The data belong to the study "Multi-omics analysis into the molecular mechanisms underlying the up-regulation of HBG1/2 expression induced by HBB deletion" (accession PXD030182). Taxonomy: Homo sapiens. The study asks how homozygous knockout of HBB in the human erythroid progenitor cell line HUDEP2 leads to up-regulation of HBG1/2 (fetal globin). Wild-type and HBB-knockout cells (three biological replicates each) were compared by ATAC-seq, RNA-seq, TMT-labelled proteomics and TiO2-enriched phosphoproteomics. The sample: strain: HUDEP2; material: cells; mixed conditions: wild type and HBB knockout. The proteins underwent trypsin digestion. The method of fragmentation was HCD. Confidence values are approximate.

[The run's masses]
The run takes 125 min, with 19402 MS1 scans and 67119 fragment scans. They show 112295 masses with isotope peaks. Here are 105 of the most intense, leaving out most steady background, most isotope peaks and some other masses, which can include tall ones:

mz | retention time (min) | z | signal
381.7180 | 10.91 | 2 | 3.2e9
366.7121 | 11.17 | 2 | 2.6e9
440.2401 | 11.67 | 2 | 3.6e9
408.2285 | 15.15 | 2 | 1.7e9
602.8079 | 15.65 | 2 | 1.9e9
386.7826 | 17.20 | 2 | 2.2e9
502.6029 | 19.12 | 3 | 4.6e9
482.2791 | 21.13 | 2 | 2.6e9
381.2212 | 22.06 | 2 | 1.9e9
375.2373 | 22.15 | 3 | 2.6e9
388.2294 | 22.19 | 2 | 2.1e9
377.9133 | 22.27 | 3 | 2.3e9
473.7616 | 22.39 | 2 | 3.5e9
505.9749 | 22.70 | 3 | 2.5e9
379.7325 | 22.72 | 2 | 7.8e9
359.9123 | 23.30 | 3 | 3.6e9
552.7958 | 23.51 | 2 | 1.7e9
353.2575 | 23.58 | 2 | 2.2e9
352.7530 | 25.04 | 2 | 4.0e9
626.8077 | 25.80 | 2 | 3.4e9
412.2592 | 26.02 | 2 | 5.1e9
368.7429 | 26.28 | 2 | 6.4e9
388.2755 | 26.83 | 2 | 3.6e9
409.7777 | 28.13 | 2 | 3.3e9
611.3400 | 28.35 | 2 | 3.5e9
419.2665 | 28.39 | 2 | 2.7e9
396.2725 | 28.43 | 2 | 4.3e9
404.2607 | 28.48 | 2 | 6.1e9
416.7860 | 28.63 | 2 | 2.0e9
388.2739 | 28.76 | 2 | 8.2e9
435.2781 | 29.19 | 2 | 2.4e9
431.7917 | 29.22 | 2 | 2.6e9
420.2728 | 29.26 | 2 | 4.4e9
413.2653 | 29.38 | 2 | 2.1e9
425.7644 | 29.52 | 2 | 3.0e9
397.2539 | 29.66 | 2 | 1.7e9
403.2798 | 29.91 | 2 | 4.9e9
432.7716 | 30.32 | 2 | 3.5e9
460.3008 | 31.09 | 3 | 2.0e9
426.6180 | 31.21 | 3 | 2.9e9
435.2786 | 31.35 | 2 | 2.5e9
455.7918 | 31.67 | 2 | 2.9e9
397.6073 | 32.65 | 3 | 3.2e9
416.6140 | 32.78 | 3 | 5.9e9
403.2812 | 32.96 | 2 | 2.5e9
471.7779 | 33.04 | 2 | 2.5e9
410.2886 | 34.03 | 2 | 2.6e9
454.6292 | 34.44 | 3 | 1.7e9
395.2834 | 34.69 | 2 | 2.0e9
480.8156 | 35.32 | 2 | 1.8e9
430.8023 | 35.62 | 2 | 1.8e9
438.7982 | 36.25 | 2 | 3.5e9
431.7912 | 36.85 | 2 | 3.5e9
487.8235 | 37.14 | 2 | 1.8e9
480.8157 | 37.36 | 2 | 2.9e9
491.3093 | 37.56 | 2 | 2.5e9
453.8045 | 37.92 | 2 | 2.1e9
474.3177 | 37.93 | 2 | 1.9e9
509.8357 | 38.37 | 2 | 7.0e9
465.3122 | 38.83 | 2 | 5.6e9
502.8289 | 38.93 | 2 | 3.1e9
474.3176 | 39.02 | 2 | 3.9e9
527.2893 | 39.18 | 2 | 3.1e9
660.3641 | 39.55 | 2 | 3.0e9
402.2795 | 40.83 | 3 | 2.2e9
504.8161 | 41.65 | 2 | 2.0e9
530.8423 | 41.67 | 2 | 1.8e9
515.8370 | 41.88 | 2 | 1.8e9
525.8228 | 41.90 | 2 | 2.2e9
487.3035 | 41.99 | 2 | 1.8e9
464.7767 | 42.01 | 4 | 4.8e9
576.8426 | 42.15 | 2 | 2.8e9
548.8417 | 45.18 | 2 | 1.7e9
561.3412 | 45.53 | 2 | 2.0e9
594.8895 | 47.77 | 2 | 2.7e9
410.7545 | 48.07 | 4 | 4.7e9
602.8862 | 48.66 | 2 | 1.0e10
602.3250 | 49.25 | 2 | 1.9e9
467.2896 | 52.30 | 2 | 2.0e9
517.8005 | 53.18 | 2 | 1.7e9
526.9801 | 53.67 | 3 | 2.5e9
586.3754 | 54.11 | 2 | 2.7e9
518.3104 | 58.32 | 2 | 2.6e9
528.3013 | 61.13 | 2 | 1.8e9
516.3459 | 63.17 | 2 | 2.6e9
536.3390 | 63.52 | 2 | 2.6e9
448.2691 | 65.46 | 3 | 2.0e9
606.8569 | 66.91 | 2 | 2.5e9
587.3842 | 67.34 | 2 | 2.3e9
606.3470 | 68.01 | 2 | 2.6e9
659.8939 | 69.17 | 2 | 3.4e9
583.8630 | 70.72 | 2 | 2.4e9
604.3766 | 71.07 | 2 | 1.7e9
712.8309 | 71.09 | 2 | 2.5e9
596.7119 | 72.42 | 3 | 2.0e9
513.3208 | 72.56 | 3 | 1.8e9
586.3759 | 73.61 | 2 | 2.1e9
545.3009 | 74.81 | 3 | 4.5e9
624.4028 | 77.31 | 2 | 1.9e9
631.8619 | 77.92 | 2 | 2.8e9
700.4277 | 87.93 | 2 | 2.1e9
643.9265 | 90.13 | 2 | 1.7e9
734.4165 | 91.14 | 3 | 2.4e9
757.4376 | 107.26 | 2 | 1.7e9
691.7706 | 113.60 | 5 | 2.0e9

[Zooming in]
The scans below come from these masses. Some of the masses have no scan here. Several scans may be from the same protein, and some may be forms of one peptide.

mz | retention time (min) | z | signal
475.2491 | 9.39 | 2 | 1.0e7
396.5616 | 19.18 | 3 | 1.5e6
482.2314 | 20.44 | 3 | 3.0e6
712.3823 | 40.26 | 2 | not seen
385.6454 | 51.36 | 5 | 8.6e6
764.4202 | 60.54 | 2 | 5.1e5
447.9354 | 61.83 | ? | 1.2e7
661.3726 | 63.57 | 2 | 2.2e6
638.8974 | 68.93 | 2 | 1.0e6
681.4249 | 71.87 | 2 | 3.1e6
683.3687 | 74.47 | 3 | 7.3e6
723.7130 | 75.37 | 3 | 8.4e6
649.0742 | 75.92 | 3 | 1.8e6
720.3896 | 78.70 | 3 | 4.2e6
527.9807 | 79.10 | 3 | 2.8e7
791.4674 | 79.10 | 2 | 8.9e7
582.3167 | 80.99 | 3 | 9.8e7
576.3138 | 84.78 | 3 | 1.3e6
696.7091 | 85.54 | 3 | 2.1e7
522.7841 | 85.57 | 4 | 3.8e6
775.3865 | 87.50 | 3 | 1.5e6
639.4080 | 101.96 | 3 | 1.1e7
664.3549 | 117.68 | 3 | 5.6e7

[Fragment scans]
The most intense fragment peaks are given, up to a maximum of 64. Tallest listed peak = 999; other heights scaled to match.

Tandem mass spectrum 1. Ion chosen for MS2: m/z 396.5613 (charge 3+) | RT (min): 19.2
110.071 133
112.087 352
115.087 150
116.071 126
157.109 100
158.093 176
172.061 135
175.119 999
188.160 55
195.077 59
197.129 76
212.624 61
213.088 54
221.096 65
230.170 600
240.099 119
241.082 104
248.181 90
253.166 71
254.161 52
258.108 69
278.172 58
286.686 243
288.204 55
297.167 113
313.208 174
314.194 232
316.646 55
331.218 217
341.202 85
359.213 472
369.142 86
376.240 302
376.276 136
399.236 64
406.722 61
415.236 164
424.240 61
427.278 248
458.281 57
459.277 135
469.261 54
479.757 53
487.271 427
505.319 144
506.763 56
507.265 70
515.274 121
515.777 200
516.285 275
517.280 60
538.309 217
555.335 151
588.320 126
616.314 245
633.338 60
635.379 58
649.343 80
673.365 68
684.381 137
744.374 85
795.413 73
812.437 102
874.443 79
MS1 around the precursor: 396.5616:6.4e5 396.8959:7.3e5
Sequences that fit:
* (tmt)-EQEQLRR	probable
From: A-kinase anchor protein 13 (AKAP13, Q12802) (or a close relative)
Annotated peaks:
- 175.12: y1
- 230.17: whole tag
- 359.21: b1
- 487.27: b2
- 112.09: imm(R-NH3)
- 427.28: y3-NH3
- 616.31: b3
- 286.69: y4^2
- 314.19: y2-NH3
- 331.22: y2
- 158.09: y1-NH3
- 313.21: y2-H2O
- 415.24: y6^2
- 555.34: y4-NH3
- 684.38: y5-NH3
- 459.28: a2
- 588.32: a3
- 240.10: internal QE-H2O
- 812.44: y6-NH3
- 157.11: y1-H2O
- 744.37: b4
- 258.11: internal QE
- 406.72: y6-NH3^2
- 278.17: y4-NH3^2
- 469.26: b2-H2O

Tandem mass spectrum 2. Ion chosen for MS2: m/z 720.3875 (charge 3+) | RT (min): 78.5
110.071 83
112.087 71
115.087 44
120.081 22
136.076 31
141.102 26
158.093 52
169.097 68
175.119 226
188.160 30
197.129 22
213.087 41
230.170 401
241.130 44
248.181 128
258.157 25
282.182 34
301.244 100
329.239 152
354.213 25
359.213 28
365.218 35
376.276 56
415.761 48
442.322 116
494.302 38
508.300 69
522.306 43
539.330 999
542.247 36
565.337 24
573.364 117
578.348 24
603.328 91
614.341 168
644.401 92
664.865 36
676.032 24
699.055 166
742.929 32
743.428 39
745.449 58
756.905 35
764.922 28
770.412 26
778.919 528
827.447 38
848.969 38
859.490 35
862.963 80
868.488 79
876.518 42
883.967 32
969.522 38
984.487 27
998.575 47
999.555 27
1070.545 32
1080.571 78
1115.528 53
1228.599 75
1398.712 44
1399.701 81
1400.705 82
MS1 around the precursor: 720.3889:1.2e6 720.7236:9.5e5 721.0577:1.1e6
Sequences that fit:
* (tmt)-VLMATNRPDTLDPALM(ox)R	secure
From: 26S proteasome regulatory subunit 7 (PSMC2, P35998)
Annotated peaks:
- 539.33: y5-CH4SO
- 778.92: b12^2
- 230.17: whole tag
- 175.12: y1
- 614.34: b9^2
- 699.06: p-CH4SO^3
- 329.24: b1
- 573.36: b3
- 442.32: b2
- 301.24: a1
- 644.40: b4
- 603.33: y5
- 862.96: b14^2
- 868.49: y8-CH4SO
- 1080.57: y10-CH4SO
- 112.09: imm(R-NH3)
- 508.30: b7^2
- 745.45: b5
- 158.09: y1-NH3
- 998.58: b7-NH3
- 827.45: b13^2
- 542.25: internal PDTLD
- 664.87: b10^2
- 859.49: b6
- 282.18: internal PAL
- 770.41: b12-NH3^2
- 258.16: y2-CH4SO

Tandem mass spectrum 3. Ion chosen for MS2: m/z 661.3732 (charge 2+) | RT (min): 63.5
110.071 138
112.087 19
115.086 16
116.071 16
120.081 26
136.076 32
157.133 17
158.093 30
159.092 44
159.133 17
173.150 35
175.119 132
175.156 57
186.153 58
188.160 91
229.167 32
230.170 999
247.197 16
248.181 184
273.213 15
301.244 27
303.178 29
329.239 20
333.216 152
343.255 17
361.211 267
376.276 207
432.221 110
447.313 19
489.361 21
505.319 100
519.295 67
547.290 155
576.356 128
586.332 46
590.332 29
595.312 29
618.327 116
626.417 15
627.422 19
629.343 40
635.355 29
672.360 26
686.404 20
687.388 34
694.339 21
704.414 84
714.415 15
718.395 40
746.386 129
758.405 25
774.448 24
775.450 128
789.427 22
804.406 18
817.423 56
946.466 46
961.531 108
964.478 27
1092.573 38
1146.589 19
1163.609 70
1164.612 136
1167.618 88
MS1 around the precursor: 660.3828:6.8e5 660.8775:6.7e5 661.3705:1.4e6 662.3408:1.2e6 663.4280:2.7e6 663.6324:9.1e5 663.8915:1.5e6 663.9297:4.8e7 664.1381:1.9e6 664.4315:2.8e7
Sequences that fit:
* (tmt)-MWAQAEK(tmt)	secure
From: Protein phosphatase 1 regulatory subunit 16A (PPP1R16A, Q96I34)
Annotated peaks:
- 230.17: whole tag
- 361.21: b1
- 376.28: y1
- 547.29: b2
- 333.22: a1
- 746.39: b4
- 576.36: y3
- 775.45: y5
- 618.33: b3
- 961.53: y6
- 505.32: y2
- 704.41: y4
- 519.30: a2
- 817.42: b5
- 946.47: b6
- 159.09: imm(W)
- 718.40: a4
- 687.39: y4-NH3
- 590.33: a3
- 789.43: a5
- 686.40: y4-H2O

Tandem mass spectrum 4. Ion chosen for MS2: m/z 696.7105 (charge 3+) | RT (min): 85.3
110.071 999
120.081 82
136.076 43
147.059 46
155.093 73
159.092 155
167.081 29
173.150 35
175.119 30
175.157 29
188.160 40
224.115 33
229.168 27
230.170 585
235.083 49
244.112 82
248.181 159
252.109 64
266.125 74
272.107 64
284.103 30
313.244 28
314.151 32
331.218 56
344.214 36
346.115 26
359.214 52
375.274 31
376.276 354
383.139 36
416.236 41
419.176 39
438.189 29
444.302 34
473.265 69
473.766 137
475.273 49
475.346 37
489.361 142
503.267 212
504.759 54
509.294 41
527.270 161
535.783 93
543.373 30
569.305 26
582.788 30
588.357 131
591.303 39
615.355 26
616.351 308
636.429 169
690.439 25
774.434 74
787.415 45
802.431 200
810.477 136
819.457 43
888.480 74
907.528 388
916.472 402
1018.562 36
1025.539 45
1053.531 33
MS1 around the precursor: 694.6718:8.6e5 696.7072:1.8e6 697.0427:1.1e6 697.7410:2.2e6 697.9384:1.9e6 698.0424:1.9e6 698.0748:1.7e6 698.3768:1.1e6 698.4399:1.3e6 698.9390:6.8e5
Sequences that fit:
* [+229.1629]-EGSIWNHQPC[+71.0371]FLK[+229.1629]	probable
From: Vesicular integral-membrane protein VIP36 (LMAN2, Q12907)
Annotated peaks:
- 110.07: imm(H)
- 230.17: whole tag
- 916.47: b6
- 907.53: y5
- 376.28: y1
- 616.35: b4
- 503.27: b3
- 802.43: b5
- 636.43: y3
- 527.27: b7^2
- 159.09: imm(W)
- 489.36: y2
- 810.48: y4
- 588.36: a4
- 244.11: internal PC[+71.0371]-CO
- 120.08: imm(F)
- 888.48: a6
- 774.43: a5
- 266.13: internal HQ
- 252.11: internal NH
- 272.11: internal PC[+71.0371]
- 331.22: a1
- 359.21: b1
- 475.27: a3
- 1025.54: a7
- 416.24: b2
- 419.18: internal PC[+71.0371]F
- 591.30: b8^2
- 1018.56: y6-NH3
- 224.12: internal NH-CO
- 1053.53: b7
- 582.79: b8-NH3^2
- 438.19: internal WNH

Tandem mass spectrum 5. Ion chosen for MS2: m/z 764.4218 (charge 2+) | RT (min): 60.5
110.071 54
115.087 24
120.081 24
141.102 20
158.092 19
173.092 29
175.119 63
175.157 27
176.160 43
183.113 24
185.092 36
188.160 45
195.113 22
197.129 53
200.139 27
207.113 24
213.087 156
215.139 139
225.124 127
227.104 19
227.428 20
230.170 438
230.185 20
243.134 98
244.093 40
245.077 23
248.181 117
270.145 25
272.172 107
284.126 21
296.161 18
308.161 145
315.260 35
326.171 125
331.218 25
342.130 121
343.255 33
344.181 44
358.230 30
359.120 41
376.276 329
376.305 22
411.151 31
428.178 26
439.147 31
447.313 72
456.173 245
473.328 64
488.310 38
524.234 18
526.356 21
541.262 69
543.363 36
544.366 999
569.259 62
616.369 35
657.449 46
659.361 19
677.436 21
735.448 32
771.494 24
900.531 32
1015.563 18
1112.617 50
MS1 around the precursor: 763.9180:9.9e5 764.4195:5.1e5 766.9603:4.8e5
Sequences that fit: not identified

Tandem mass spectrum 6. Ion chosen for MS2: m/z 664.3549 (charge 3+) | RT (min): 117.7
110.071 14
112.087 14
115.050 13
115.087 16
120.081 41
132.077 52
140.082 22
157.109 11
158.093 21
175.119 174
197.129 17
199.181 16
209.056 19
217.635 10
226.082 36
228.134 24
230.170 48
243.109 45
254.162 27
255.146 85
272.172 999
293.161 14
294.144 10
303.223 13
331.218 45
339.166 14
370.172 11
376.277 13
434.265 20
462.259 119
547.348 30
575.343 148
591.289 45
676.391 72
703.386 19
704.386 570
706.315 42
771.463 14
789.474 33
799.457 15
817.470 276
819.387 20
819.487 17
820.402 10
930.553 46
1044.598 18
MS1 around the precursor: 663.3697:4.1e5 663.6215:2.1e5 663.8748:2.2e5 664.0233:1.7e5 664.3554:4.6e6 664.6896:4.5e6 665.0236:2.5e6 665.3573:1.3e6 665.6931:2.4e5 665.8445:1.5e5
Sequences that fit:
* (tmt)-TMLELINQLDGFDPR	secure
From: 26S proteasome regulatory subunit 7 (PSMC2, P35998)
Annotated peaks:
- 272.17: y2
- 704.39: b4
- 817.47: b5
- 175.12: y1
- 575.34: b3
- 462.26: b2
- 255.15: y2-NH3
- 676.39: a4
- 230.17: whole tag
- 930.55: b6
- 591.29: y5
- 243.11: internal NQ
- 331.22: b1
- 706.32: y6
- 120.08: imm(F)
- 789.47: a5
- 547.35: a3
- 254.16: y2-H2O
- 228.13: internal IN
- 158.09: y1-NH3
- 434.27: a2
- 1044.60: b7
- 799.46: b5-H2O
- 112.09: imm(R-NH3)
- 303.22: a1
- 370.17: y3-NH3
- 157.11: y1-H2O

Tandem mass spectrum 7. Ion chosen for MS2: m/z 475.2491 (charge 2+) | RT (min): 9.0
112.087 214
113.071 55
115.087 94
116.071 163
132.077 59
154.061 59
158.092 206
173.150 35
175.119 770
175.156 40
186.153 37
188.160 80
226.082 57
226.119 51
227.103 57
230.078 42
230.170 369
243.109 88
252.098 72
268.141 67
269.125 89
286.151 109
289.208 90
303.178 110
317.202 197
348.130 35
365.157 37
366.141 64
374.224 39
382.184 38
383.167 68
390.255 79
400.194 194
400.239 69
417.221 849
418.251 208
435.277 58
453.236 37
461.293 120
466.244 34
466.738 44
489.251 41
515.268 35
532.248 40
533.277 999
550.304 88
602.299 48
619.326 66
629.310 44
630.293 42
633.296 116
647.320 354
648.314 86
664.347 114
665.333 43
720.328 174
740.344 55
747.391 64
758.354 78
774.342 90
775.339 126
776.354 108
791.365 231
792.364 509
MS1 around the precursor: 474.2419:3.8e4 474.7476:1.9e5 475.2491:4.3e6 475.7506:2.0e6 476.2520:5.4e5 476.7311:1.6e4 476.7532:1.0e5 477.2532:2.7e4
Sequences that fit: unassigned

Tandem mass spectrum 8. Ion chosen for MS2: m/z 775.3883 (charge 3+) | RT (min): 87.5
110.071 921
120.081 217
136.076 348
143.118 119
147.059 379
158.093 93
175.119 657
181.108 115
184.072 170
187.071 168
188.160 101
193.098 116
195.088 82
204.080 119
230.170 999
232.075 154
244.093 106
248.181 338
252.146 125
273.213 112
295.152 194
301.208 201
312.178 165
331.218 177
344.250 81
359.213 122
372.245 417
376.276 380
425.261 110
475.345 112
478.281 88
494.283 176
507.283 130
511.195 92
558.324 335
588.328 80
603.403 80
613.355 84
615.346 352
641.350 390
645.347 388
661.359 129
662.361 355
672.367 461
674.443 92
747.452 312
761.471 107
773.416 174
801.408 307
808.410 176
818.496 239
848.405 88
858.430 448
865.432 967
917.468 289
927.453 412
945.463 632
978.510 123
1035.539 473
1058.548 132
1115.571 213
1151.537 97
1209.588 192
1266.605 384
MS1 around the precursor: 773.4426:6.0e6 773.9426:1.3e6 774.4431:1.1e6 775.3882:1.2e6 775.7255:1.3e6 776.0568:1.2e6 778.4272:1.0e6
Sequences that fit:
* [+229.1629]-AAWGGEGSLGC[+71.0371]GIGYGYLHR	probable
From: Golgi reassembly-stacking protein 1 (GORASP1, Q9BQQ3)
Annotated peaks:
- 230.17: whole tag
- 865.43: y7
- 110.07: imm(H)
- 175.12: y1
- 945.46: b8
- 1035.54: y9
- 672.37: b5
- 858.43: b7
- 372.25: b2
- 927.45: b8-H2O
- 645.35: y5
- 1266.61: y11
- 615.35: b4
- 136.08: imm(Y)
- 558.32: b3
- 801.41: b6
- 917.47: a8
- 1115.57: b10
- 301.21: b1
- 295.15: y2-NH3
- 1209.59: y10
- 808.41: y6
- 773.42: a6
- 187.07: internal GE
- 312.18: y2
- 232.08: internal GC[+71.0371]
- 1058.55: b9
- 978.51: y8
- 204.08: internal GC[+71.0371]-CO
- 273.21: a1
- 425.26: y3
- 244.09: internal GGE
- 158.09: y1-NH3
- 848.41: y7-NH3
- 344.25: a2
- 588.33: y4

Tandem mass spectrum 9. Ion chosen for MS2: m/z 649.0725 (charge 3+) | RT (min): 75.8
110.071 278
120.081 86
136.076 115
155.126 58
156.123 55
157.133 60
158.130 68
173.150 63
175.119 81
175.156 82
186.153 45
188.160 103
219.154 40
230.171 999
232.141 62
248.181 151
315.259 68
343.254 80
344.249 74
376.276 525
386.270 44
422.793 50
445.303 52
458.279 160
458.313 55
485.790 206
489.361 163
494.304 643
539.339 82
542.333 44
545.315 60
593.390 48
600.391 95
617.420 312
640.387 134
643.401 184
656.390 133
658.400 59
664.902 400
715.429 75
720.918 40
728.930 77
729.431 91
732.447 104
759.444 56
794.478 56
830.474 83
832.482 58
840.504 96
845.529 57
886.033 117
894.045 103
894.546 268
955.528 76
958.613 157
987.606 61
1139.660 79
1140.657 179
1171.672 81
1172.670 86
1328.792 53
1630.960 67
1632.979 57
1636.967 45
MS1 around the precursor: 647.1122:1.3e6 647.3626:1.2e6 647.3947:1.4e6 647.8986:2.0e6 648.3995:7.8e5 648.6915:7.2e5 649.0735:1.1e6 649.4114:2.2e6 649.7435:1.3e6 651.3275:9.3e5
Sequences that fit:
* (tmt)-RK(tmt)EDLLDQLK(tmt)	secure
From: NF-kappa-B-repressing factor (NKRF, O15226)
Annotated peaks:
- 230.17: whole tag
- 494.30: b4^2
- 376.28: y1
- 664.90: b7^2
- 617.42: y3
- 485.79: b4-NH3^2
- 643.40: p-NH3^3
- 489.36: y2
- 958.61: y6
- 656.39: b7-NH3^2
- 732.45: y4
- 600.39: y3-NH3
- 729.43: b8^2 M+1
- 728.93: b8^2
- 987.61: b4
- 845.53: y5
- 1328.79: b7
- 386.27: b1
- 542.33: b5-NH3^2
Probable second peptide in the scan: (tmt)-LDSLTYK(tmt), charge 2, m/z 649.39; its peaks: b2 458.28, y2 539.34, b3 545.32, y3 640.39, b4 658.40, b5 759.44, y5 840.50, y6 955.53

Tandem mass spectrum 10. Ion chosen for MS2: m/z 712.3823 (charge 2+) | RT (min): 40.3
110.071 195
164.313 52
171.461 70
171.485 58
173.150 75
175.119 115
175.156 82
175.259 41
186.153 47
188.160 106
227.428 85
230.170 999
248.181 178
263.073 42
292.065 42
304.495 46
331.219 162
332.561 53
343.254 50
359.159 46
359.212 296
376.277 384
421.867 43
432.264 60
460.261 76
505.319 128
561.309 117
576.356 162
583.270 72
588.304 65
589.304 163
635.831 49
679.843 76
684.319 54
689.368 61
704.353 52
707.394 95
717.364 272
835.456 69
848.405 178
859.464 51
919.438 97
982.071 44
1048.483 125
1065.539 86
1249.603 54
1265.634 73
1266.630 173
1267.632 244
Sequences that fit:
* (tmt)-ETEQMAEK(tmt)	secure
From: Tubulin polyglutamylase TTLL5 (TTLL5, Q6EMB2)
Annotated peaks:
- 230.17: whole tag
- 376.28: y1
- 359.21: b1
- 717.36: b4
- 848.41: b5
- 589.30: b3
- 331.22: a1
- 576.36: y3
- 505.32: y2
- 1048.48: b7
- 561.31: a3
- 919.44: b6
- 707.39: y4
- 1065.54: y7
- 460.26: b2
- 835.46: y5
- 689.37: a4
- 432.26: a2
- 359.16: internal TEQ

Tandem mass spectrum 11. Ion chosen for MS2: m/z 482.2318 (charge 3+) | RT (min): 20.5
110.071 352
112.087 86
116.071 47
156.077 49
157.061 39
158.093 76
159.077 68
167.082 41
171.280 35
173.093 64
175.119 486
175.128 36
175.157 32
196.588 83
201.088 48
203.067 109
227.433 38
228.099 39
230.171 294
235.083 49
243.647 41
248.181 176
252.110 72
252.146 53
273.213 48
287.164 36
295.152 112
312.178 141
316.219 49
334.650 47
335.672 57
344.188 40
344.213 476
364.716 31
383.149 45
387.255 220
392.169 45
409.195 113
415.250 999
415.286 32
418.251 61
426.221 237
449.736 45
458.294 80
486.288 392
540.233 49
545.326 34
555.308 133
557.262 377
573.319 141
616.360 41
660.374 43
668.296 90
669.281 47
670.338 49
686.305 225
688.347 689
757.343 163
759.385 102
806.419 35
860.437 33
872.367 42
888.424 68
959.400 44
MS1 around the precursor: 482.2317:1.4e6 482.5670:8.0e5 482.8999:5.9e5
Sequences that fit:
* (tmt)-NAASDAEMNHR	secure
From: A-kinase anchor protein 13 (AKAP13, Q12802)
Annotated peaks:
- 415.25: b2
- 688.35: b5
- 175.12: y1
- 344.21: b1
- 486.29: b3
- 557.26: y4
- 110.07: imm(H)
- 230.17: whole tag
- 426.22: y3
- 686.31: y5
- 387.26: a2
- 757.34: y6
- 573.32: b4
- 312.18: y2
- 555.31: b4-H2O
- 409.20: y3-NH3
- 295.15: y2-NH3
- 203.07: internal SD
- 759.39: b6
- 668.30: y5-H2O
- 112.09: imm(R-NH3)
- 458.29: a3
- 158.09: y1-NH3
- 252.11: internal NH
- 159.08: internal AS
- 888.42: b7
- 173.09: internal AE-CO
- 670.34: b5-H2O
- 540.23: y4-NH3
- 316.22: a1
- 201.09: internal AE
- 669.28: y5-NH3
- 334.65: y5-H2O^2
- 383.15: internal MNH
- 959.40: y8
- 872.37: y7
- 545.33: a4
- 860.44: a7

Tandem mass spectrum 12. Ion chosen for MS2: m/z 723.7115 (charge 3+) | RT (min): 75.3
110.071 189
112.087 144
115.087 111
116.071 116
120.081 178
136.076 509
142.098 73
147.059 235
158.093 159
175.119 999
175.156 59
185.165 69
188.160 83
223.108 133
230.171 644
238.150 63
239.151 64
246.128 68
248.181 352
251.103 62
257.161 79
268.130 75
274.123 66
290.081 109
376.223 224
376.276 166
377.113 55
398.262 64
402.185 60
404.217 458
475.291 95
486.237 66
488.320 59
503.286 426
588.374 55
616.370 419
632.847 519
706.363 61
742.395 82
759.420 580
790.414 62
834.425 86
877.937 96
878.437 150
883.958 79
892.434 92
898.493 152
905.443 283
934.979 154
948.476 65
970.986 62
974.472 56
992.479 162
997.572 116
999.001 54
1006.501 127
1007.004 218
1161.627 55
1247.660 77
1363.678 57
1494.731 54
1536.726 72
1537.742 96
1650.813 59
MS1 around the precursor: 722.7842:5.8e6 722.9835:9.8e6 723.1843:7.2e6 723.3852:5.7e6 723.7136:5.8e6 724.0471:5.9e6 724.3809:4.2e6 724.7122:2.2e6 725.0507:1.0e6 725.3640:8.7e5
Sequences that fit:
* [+229.1629]-C[+71.0371]VIC[+71.0371]DSYVRPC[+71.0371]TLVR	probable
From: PHD finger-like domain-containing protein 5A (PHF5A, Q7RTV0)
Annotated peaks:
- 175.12: y1
- 230.17: whole tag
- 759.42: y6
- 632.85: y10^2
- 136.08: imm(Y)
- 404.22: b1
- 503.29: b2
- 616.37: b3
- 905.44: b5
- 376.22: a1
- 992.48: b6
- 158.09: y1-NH3
- 898.49: y7-NH3
- 112.09: imm(R-NH3)
- 223.11: internal SY-CO
- 997.57: y8-NH3
- 290.08: internal C[+71.0371]D
- 1537.74: y12-NH3 M+1
- 475.29: a2
- 742.40: y6-NH3
- 257.16: y2-NH3
- 1247.66: y10-NH3
- 1536.73: y12-NH3
- 486.24: internal PC[+71.0371]TL
- 948.48: b13^2
- 251.10: internal SY
- 790.41: b4
- 488.32: y4
- 974.47: b6-H2O
- 377.11: internal C[+71.0371]DS
- 588.37: a3

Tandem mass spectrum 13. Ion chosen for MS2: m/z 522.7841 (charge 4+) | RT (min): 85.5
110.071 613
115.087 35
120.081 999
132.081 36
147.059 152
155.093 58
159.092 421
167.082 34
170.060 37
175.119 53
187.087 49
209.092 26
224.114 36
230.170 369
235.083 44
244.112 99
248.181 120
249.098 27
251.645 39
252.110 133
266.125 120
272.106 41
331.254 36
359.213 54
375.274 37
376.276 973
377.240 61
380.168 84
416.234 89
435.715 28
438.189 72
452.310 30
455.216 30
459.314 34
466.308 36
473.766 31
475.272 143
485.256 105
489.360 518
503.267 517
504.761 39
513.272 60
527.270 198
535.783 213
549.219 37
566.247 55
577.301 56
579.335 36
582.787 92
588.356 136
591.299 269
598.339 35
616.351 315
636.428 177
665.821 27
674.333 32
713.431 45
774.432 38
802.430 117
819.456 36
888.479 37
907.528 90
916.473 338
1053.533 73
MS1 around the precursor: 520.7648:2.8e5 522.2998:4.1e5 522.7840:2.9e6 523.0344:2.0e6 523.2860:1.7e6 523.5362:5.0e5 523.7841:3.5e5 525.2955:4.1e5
Same neutral mass as scan 4, at another charge and at about the same time. The peaks in common include scan 4's b6, b7, b7^2, b8^2, y1, y2, y3 and y5.
Sequences that fit:
* [+229.1629]-EGSIWNHQPC[+71.0371]FLK[+229.1629]	probable
From: Vesicular integral-membrane protein VIP36 (LMAN2, Q12907)
Annotated peaks:
- 120.08: imm(F)
- 376.28: y1
- 110.07: imm(H)
- 489.36: y2
- 503.27: b3
- 159.09: imm(W)
- 230.17: whole tag
- 916.47: b6
- 616.35: b4
- 591.30: b8^2
- 527.27: b7^2
- 636.43: y3
- 475.27: a3
- 588.36: a4
- 252.11: internal NH
- 266.13: internal HQ
- 802.43: b5
- 485.26: b3-H2O
- 244.11: internal PC[+71.0371]-CO
- 582.79: b8-NH3^2
- 907.53: y5
- 416.23: b2
- 380.17: internal NHQ
- 1053.53: b7
- 438.19: internal WNH
- 566.25: internal WNHQ
- 359.21: b1
- 272.11: internal PC[+71.0371]
- 774.43: a5
- 888.48: a6
- 224.11: internal NH-CO
- 598.34: b4-H2O

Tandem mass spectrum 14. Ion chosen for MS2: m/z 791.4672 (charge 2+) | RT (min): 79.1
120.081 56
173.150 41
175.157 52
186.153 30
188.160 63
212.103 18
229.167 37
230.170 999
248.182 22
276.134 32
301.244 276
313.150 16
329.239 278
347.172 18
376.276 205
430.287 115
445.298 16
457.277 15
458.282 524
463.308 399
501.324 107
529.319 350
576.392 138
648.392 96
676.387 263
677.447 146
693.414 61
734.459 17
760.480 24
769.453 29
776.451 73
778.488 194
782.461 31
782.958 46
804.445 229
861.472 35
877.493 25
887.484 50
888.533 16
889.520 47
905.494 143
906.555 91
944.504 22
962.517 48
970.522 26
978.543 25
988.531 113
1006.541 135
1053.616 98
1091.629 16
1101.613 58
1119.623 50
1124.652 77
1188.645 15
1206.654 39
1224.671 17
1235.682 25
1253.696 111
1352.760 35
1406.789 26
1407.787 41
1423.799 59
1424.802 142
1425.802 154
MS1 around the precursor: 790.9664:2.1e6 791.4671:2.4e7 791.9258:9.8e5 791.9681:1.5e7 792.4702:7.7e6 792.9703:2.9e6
Sequences that fit:
* (tmt)-VEAFQTTISK(tmt)	secure
From: Proteasome activator complex subunit 2 (PSME2, Q9UL46)
Annotated peaks:
- 230.17: whole tag
- 458.28: b2
- 463.31: y2
- 529.32: b3
- 329.24: b1
- 301.24: a1
- 676.39: b4
- 804.45: b5
- 376.28: y1
- 778.49: y5
- 905.49: b6
- 576.39: y3
- 1006.54: b7
- 430.29: a2
- 988.53: b7-H2O
- 1253.70: y9
- 501.32: a3
- 1053.62: y7
- 648.39: a4
- 906.56: y6
- 1124.65: y8
- 776.45: a5
- 1101.61: b8-H2O
- 120.08: imm(F)
- 1119.62: b8
- 887.48: b6-H2O
- 889.52: y6-NH3
- 782.96: p-NH3^2
- 1206.65: b9
- 276.13: internal FQ
- 782.46: p-H2O^2
- 877.49: a6
- 978.54: a7
- 1235.68: y9-H2O
- 760.48: y5-H2O
- 347.17: internal AFQ
- 888.53: y6-H2O
- 1091.63: a8
- 445.30: y2-H2O
- 1188.65: b9-H2O

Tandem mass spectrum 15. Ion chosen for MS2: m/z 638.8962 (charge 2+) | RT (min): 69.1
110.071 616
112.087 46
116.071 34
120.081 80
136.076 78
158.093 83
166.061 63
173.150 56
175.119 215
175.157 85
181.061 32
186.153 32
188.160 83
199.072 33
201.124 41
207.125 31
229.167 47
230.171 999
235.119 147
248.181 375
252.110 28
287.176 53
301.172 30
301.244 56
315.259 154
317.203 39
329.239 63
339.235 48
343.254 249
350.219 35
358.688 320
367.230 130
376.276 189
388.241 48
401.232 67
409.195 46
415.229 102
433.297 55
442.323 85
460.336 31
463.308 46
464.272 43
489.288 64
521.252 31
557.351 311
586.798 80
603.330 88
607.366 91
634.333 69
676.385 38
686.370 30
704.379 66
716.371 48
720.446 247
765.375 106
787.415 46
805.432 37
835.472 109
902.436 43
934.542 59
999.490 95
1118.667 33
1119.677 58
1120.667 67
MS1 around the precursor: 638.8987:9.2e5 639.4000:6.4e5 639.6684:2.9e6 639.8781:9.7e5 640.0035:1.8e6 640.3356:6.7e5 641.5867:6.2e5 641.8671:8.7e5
Sequences that fit:
* (tmt)-IVN(deam)LGSSK(tmt)	secure
From: PHD finger-like domain-containing protein 5A (PHF5A, Q7RTV0)
Annotated peaks:
- 230.17: whole tag
- 557.35: b3
- 343.25: b1
- 720.45: y5
- 376.28: y1
- 315.26: a1
- 835.47: y6
- 607.37: y4
- 442.32: b2
- 934.54: y7
- 463.31: y2

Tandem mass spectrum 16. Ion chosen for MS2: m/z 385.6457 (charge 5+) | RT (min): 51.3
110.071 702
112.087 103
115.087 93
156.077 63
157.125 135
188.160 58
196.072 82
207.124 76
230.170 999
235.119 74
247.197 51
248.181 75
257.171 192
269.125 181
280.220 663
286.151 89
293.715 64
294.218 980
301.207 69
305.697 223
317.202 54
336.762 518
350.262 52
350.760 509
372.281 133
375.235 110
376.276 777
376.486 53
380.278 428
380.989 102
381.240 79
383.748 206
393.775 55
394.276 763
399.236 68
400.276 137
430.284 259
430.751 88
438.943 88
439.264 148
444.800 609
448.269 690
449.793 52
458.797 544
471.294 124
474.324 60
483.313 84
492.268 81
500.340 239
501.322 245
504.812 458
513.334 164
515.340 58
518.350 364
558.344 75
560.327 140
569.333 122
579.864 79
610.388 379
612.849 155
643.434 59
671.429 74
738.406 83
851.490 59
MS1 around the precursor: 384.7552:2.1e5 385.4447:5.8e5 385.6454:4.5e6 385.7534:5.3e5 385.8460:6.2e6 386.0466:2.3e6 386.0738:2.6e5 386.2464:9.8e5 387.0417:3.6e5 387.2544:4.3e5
Sequences that fit:
* (tmt)-K(tmt)LSELERPHK(tmt)	secure
From: Elongin-A (ELOA, Q14241)
Annotated peaks:
- 230.17: whole tag
- 294.22: b1^2
- 376.28: y1
- 394.28: b3^2
- 110.07: imm(H)
- 448.27: y5^2
- 458.80: b4^2
- 350.76: b2^2
- 504.81: y6^2
- 610.39: y3
- 305.70: y3^2
- 383.75: y4^2
- 257.17: y2^2
- 513.33: y2
- 612.85: y8^2
- 439.26: y5-H2O^2
- 560.33: y7-H2O^2
- 471.29: b8^3
- 569.33: y7^2
- 375.24: y4-NH3^2
- 112.09: imm(R-NH3)
- 286.15: internal ER
- 438.94: b7^3
- 579.86: b6^2
- 207.12: internal PH-CO
- 235.12: internal PH
- 399.24: internal LER
- 515.34: b5^2
- 449.79: b4-H2O^2

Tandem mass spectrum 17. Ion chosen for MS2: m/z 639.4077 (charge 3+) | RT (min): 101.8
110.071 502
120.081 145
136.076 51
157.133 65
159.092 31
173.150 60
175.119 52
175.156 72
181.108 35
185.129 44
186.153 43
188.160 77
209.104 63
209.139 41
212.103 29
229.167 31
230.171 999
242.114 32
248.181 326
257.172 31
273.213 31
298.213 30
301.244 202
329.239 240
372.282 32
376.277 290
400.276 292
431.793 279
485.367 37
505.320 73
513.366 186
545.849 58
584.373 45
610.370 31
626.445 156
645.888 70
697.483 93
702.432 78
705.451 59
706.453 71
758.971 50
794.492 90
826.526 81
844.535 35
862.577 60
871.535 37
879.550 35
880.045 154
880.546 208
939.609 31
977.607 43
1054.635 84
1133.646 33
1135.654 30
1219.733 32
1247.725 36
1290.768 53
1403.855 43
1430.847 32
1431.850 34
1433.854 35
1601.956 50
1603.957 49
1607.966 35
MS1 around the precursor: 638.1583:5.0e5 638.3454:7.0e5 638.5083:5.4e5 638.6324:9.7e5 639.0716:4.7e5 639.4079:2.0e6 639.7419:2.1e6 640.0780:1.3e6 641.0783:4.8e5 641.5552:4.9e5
Sequences that fit:
* (tmt)-VAILAELDK(tmt)EK(tmt)	secure
From: SOSS complex subunit C (INIP, Q9NRY2)
Annotated peaks:
- 230.17: whole tag
- 400.28: b2
- 376.28: y1
- 431.79: y3^2
- 329.24: b1
- 301.24: a1
- 513.37: b3
- 626.45: b4
- 697.48: b5
- 794.49: y10^2
- 1054.64: b8
- 826.53: b6
- 702.43: y8^2
- 505.32: y2
- 706.45: b9^2
- 645.89: y7^2
- 157.13: internal AI-CO
- 862.58: y3
- 545.85: y5^2
- 1290.77: y7
- 758.97: y9^2
- 185.13: internal AI
- 977.61: y4
- 1403.86: y8
- 485.37: a3
- 1219.73: y6
- 372.28: a2
- 939.61: b7
- 610.37: y6^2
- 298.21: internal AIL

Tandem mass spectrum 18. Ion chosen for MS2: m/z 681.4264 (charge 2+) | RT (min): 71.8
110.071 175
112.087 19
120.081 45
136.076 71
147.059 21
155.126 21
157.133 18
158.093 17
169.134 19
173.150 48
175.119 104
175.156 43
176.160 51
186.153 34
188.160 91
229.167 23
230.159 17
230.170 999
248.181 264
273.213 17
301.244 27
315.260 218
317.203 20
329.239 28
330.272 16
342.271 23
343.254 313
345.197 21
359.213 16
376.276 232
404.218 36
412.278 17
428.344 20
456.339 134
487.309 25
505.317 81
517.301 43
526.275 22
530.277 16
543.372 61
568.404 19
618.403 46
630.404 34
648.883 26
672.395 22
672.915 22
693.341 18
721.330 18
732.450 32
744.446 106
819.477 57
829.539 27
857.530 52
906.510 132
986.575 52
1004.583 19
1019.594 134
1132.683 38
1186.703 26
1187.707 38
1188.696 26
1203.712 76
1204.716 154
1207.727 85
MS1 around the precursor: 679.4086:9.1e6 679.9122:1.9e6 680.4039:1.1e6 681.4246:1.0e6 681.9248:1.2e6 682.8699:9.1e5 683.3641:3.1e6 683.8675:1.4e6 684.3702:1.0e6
Sequences that fit:
* (tmt)-IISSNLEK(tmt)	secure
From: Proteasome activator complex subunit 2 (PSME2, Q9UL46)
Annotated peaks:
- 230.17: whole tag
- 343.25: b1
- 376.28: y1
- 315.26: a1
- 1019.59: y7
- 456.34: b2
- 906.51: y6
- 744.45: b5
- 505.32: y2
- 543.37: b3
- 819.48: y5
- 857.53: b6
- 986.58: b7
- 618.40: y3
- 630.40: b4
- 732.45: y4
- 829.54: a6
- 487.31: y2-H2O
- 672.92: p-NH3^2
- 428.34: a2

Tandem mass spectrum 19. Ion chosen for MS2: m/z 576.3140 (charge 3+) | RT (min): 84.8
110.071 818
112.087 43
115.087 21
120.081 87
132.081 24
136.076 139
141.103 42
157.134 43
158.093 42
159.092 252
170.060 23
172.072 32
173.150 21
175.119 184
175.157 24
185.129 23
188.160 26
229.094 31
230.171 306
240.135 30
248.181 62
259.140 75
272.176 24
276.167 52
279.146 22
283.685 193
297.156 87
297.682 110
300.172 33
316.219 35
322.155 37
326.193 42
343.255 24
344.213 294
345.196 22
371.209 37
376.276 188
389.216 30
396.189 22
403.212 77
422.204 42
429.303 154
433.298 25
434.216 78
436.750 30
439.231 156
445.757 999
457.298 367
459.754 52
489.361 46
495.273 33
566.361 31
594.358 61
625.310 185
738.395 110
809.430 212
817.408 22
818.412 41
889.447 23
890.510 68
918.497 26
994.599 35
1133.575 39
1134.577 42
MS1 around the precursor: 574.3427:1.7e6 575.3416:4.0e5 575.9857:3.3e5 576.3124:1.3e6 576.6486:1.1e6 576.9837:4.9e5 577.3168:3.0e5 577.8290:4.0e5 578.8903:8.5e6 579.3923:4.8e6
Sequences that fit:
* (tmt)-NLHGD(-h2o)GIALWYTR	probable
From: Vesicular integral-membrane protein VIP36 (LMAN2, Q12907)
Annotated peaks:
- 110.07: imm(H)
- 457.30: b2
- 230.17: whole tag
- 344.21: b1
- 159.09: imm(W)
- 809.43: y6
- 625.31: y4
- 175.12: y1
- 439.23: y3
- 429.30: a2
- 136.08: imm(Y)
- 738.40: y5
- 297.68: b3^2
- 403.21: b6^2
- 259.14: y2-NH3
- 890.51: a7
- 594.36: b3
- 459.75: b7^2
- 276.17: y2
- 112.09: imm(R-NH3)
- 157.13: internal IA-CO
- 1134.58: y10 M+1
- 326.19: b4^2
- 422.20: y3-NH3
- 158.09: y1-NH3
- 1133.58: y10
- 371.21: internal ALW
- 316.22: a1
- 300.17: internal LW
- 495.27: b8^2
- 566.36: a3
- 918.50: b7
- 272.18: internal LW-CO
- 185.13: internal IA

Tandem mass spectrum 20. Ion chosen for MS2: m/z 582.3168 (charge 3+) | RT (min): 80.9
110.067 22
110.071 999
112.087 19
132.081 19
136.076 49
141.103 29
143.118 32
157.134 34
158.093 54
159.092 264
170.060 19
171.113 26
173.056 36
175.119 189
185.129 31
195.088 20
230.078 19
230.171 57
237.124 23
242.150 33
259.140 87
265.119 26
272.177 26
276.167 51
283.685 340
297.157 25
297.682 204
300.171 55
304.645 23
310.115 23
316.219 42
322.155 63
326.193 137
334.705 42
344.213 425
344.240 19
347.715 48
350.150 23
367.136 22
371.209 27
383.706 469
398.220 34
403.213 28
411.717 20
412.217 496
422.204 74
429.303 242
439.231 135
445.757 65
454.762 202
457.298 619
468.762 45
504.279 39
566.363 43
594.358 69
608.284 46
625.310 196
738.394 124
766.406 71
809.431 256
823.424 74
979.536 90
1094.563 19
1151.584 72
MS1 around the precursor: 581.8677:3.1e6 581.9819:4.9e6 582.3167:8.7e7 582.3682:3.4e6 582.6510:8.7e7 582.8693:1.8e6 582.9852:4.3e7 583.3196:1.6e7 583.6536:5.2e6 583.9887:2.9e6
Relative to scan 19, this peptide measures about 18.01 Da heavier. Shared peaks include that scan's b3^2, b4^2, y1, y2, y3, y4, y5 and y6. Shifted by that mass, divided by the ion's charge: scan 19's b6^2 to 412.22, b7^2 to 468.76, b8^2 to 504.28, y10 to 1151.58.
Sequences that fit:
* (tmt)-NLHGDGIALWYTR	secure
From: Vesicular integral-membrane protein VIP36 (LMAN2, Q12907)
Annotated peaks:
- 110.07: imm(H)
- 457.30: b2
- 412.22: b6^2
- 383.71: b5^2
- 344.21: b1
- 159.09: imm(W)
- 809.43: y6
- 429.30: a2
- 297.68: b3^2
- 625.31: y4
- 175.12: y1
- 326.19: b4^2
- 439.23: y3
- 738.39: y5
- 979.54: y8
- 259.14: y2-NH3
- 422.20: y3-NH3
- 823.42: b6
- 1151.58: y10
- 766.41: b5
- 594.36: b3
- 322.16: internal WY-CO
- 230.17: whole tag
- 300.17: internal LW
- 158.09: y1-NH3
- 276.17: y2
- 136.08: imm(Y)
- 608.28: y4-NH3
- 468.76: b7^2
- 566.36: a3
- 316.22: a1
- 504.28: b8^2
- 173.06: internal GD
- 157.13: internal IA-CO
- 242.15: internal GIA
- 143.12: internal GI-CO
- 185.13: internal IA
- 403.21: b6-H2O^2
- 371.21: internal ALW
- 272.18: internal LW-CO
- 265.12: internal YT
- 171.11: internal GI
- 237.12: internal YT-CO
- 310.12: internal HGD
- 350.15: internal WY
- 304.65: y4-NH3^2
- 367.14: internal HGDG
- 195.09: internal HG
- 230.08: internal GDG
- 112.09: imm(R-NH3)
- 1094.56: y9

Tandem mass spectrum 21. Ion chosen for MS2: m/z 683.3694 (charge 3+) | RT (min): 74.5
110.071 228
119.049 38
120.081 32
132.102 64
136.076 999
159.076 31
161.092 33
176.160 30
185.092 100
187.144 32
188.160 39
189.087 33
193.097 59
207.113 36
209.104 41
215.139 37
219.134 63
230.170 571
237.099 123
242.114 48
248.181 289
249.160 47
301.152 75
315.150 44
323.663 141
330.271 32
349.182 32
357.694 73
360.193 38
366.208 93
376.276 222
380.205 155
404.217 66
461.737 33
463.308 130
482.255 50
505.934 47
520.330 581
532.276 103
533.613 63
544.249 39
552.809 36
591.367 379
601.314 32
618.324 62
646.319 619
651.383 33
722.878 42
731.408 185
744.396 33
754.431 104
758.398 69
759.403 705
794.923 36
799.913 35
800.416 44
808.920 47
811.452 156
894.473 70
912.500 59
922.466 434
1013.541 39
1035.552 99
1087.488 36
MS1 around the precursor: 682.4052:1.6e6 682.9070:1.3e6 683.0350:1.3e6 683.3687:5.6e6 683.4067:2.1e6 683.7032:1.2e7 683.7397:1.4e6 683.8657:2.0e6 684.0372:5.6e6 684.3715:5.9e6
Sequences that fit:
* [+229.1629]-C[+71.0371]QNIYLTTGYAGSK[+229.1629]	probable
From: NF-kappa-B-repressing factor (NKRF, O15226)
Annotated peaks:
- 136.08: imm(Y)
- 759.40: b4
- 646.32: b3
- 520.33: y3
- 230.17: whole tag
- 922.47: b5
- 591.37: y4
- 376.28: y1
- 731.41: a4
- 811.45: y6
- 463.31: y2
- 754.43: y5
- 532.28: b2
- 1035.55: b6
- 894.47: a5
- 404.22: b1
- 618.32: a3
- 912.50: y7
- 1013.54: y8
- 215.14: internal LT
- 187.14: internal LT-CO
- 159.08: internal TG

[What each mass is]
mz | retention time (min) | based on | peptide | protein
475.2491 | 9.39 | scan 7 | unlabelled | -
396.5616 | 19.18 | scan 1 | (tmt)-EQEQLRR | AKAP13 (or a close relative)
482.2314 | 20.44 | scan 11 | (tmt)-NAASDAEMNHR | AKAP13
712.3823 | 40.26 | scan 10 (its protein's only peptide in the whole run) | (tmt)-ETEQMAEK(tmt) | TTLL5 (rests on one peptide)
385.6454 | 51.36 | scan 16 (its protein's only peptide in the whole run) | (tmt)-K(tmt)LSELERPHK(tmt) | ELOA (rests on one peptide)
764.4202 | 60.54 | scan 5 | unlabelled | -
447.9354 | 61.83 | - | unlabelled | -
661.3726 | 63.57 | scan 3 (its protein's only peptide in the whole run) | (tmt)-MWAQAEK(tmt) | PPP1R16A (rests on one peptide)
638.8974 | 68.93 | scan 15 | (tmt)-IVN(deam)LGSSK(tmt) | PHF5A
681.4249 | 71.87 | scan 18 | (tmt)-IISSNLEK(tmt) | PSME2
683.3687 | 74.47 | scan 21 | [+229.1629]-C[+71.0371]QNIYLTTGYAGSK[+229.1629] | NKRF
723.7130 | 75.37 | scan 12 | [+229.1629]-C[+71.0371]VIC[+71.0371]DSYVRPC[+71.0371]TLVR | PHF5A
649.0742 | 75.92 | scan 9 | (tmt)-RK(tmt)EDLLDQLK(tmt) | NKRF
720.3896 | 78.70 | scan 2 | (tmt)-VLMATNRPDTLDPALM(ox)R | PSMC2
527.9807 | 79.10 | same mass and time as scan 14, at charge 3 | (tmt)-VEAFQTTISK(tmt) | PSME2
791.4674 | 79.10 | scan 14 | (tmt)-VEAFQTTISK(tmt) | PSME2
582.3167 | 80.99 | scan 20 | (tmt)-NLHGDGIALWYTR | LMAN2
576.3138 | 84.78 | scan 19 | (tmt)-NLHGD(-h2o)GIALWYTR | LMAN2
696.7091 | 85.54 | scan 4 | [+229.1629]-EGSIWNHQPC[+71.0371]FLK[+229.1629] | LMAN2
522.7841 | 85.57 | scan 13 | [+229.1629]-EGSIWNHQPC[+71.0371]FLK[+229.1629] | LMAN2
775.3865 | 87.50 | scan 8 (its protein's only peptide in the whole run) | [+229.1629]-AAWGGEGSLGC[+71.0371]GIGYGYLHR | GORASP1 (rests on one peptide)
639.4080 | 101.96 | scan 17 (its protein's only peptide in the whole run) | (tmt)-VAILAELDK(tmt)EK(tmt) | INIP (rests on one peptide)
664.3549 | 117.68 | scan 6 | (tmt)-TMLELINQLDGFDPR | PSMC2

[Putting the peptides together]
- Scans 1 and 11: 2 peptides of A-kinase anchor protein 13 (AKAP13, Q12802). These scans cover residues 1571-1581 and 2664-2670 of its 2813 residues. 1 of the peptides could also come from a close relative.
- Scans 2 and 6: 2 peptides of 26S proteasome regulatory subunit 7 (PSMC2, P35998). These scans cover residues 298-312 and 317-333 of its 433 residues.
- Scans 4, 13, 19 and 20: 2 peptides of Vesicular integral-membrane protein VIP36 (LMAN2, Q12907). These scans cover residues 98-110 and 127-139 of its 356 residues.
- Scans 9 and 21: 2 peptides of NF-kappa-B-repressing factor (NKRF, O15226). These scans cover residues 246-259 and 665-674 of its 690 residues.
- Scans 12 and 15: 2 peptides of PHD finger-like domain-containing protein 5A (PHF5A, Q7RTV0). These scans cover residues 30-44 and 88-95 of its 110 residues.
- Scans 14 and 18: 2 peptides of Proteasome activator complex subunit 2 (PSME2, Q9UL46). These scans cover residues 157-166 and 219-226 of its 239 residues.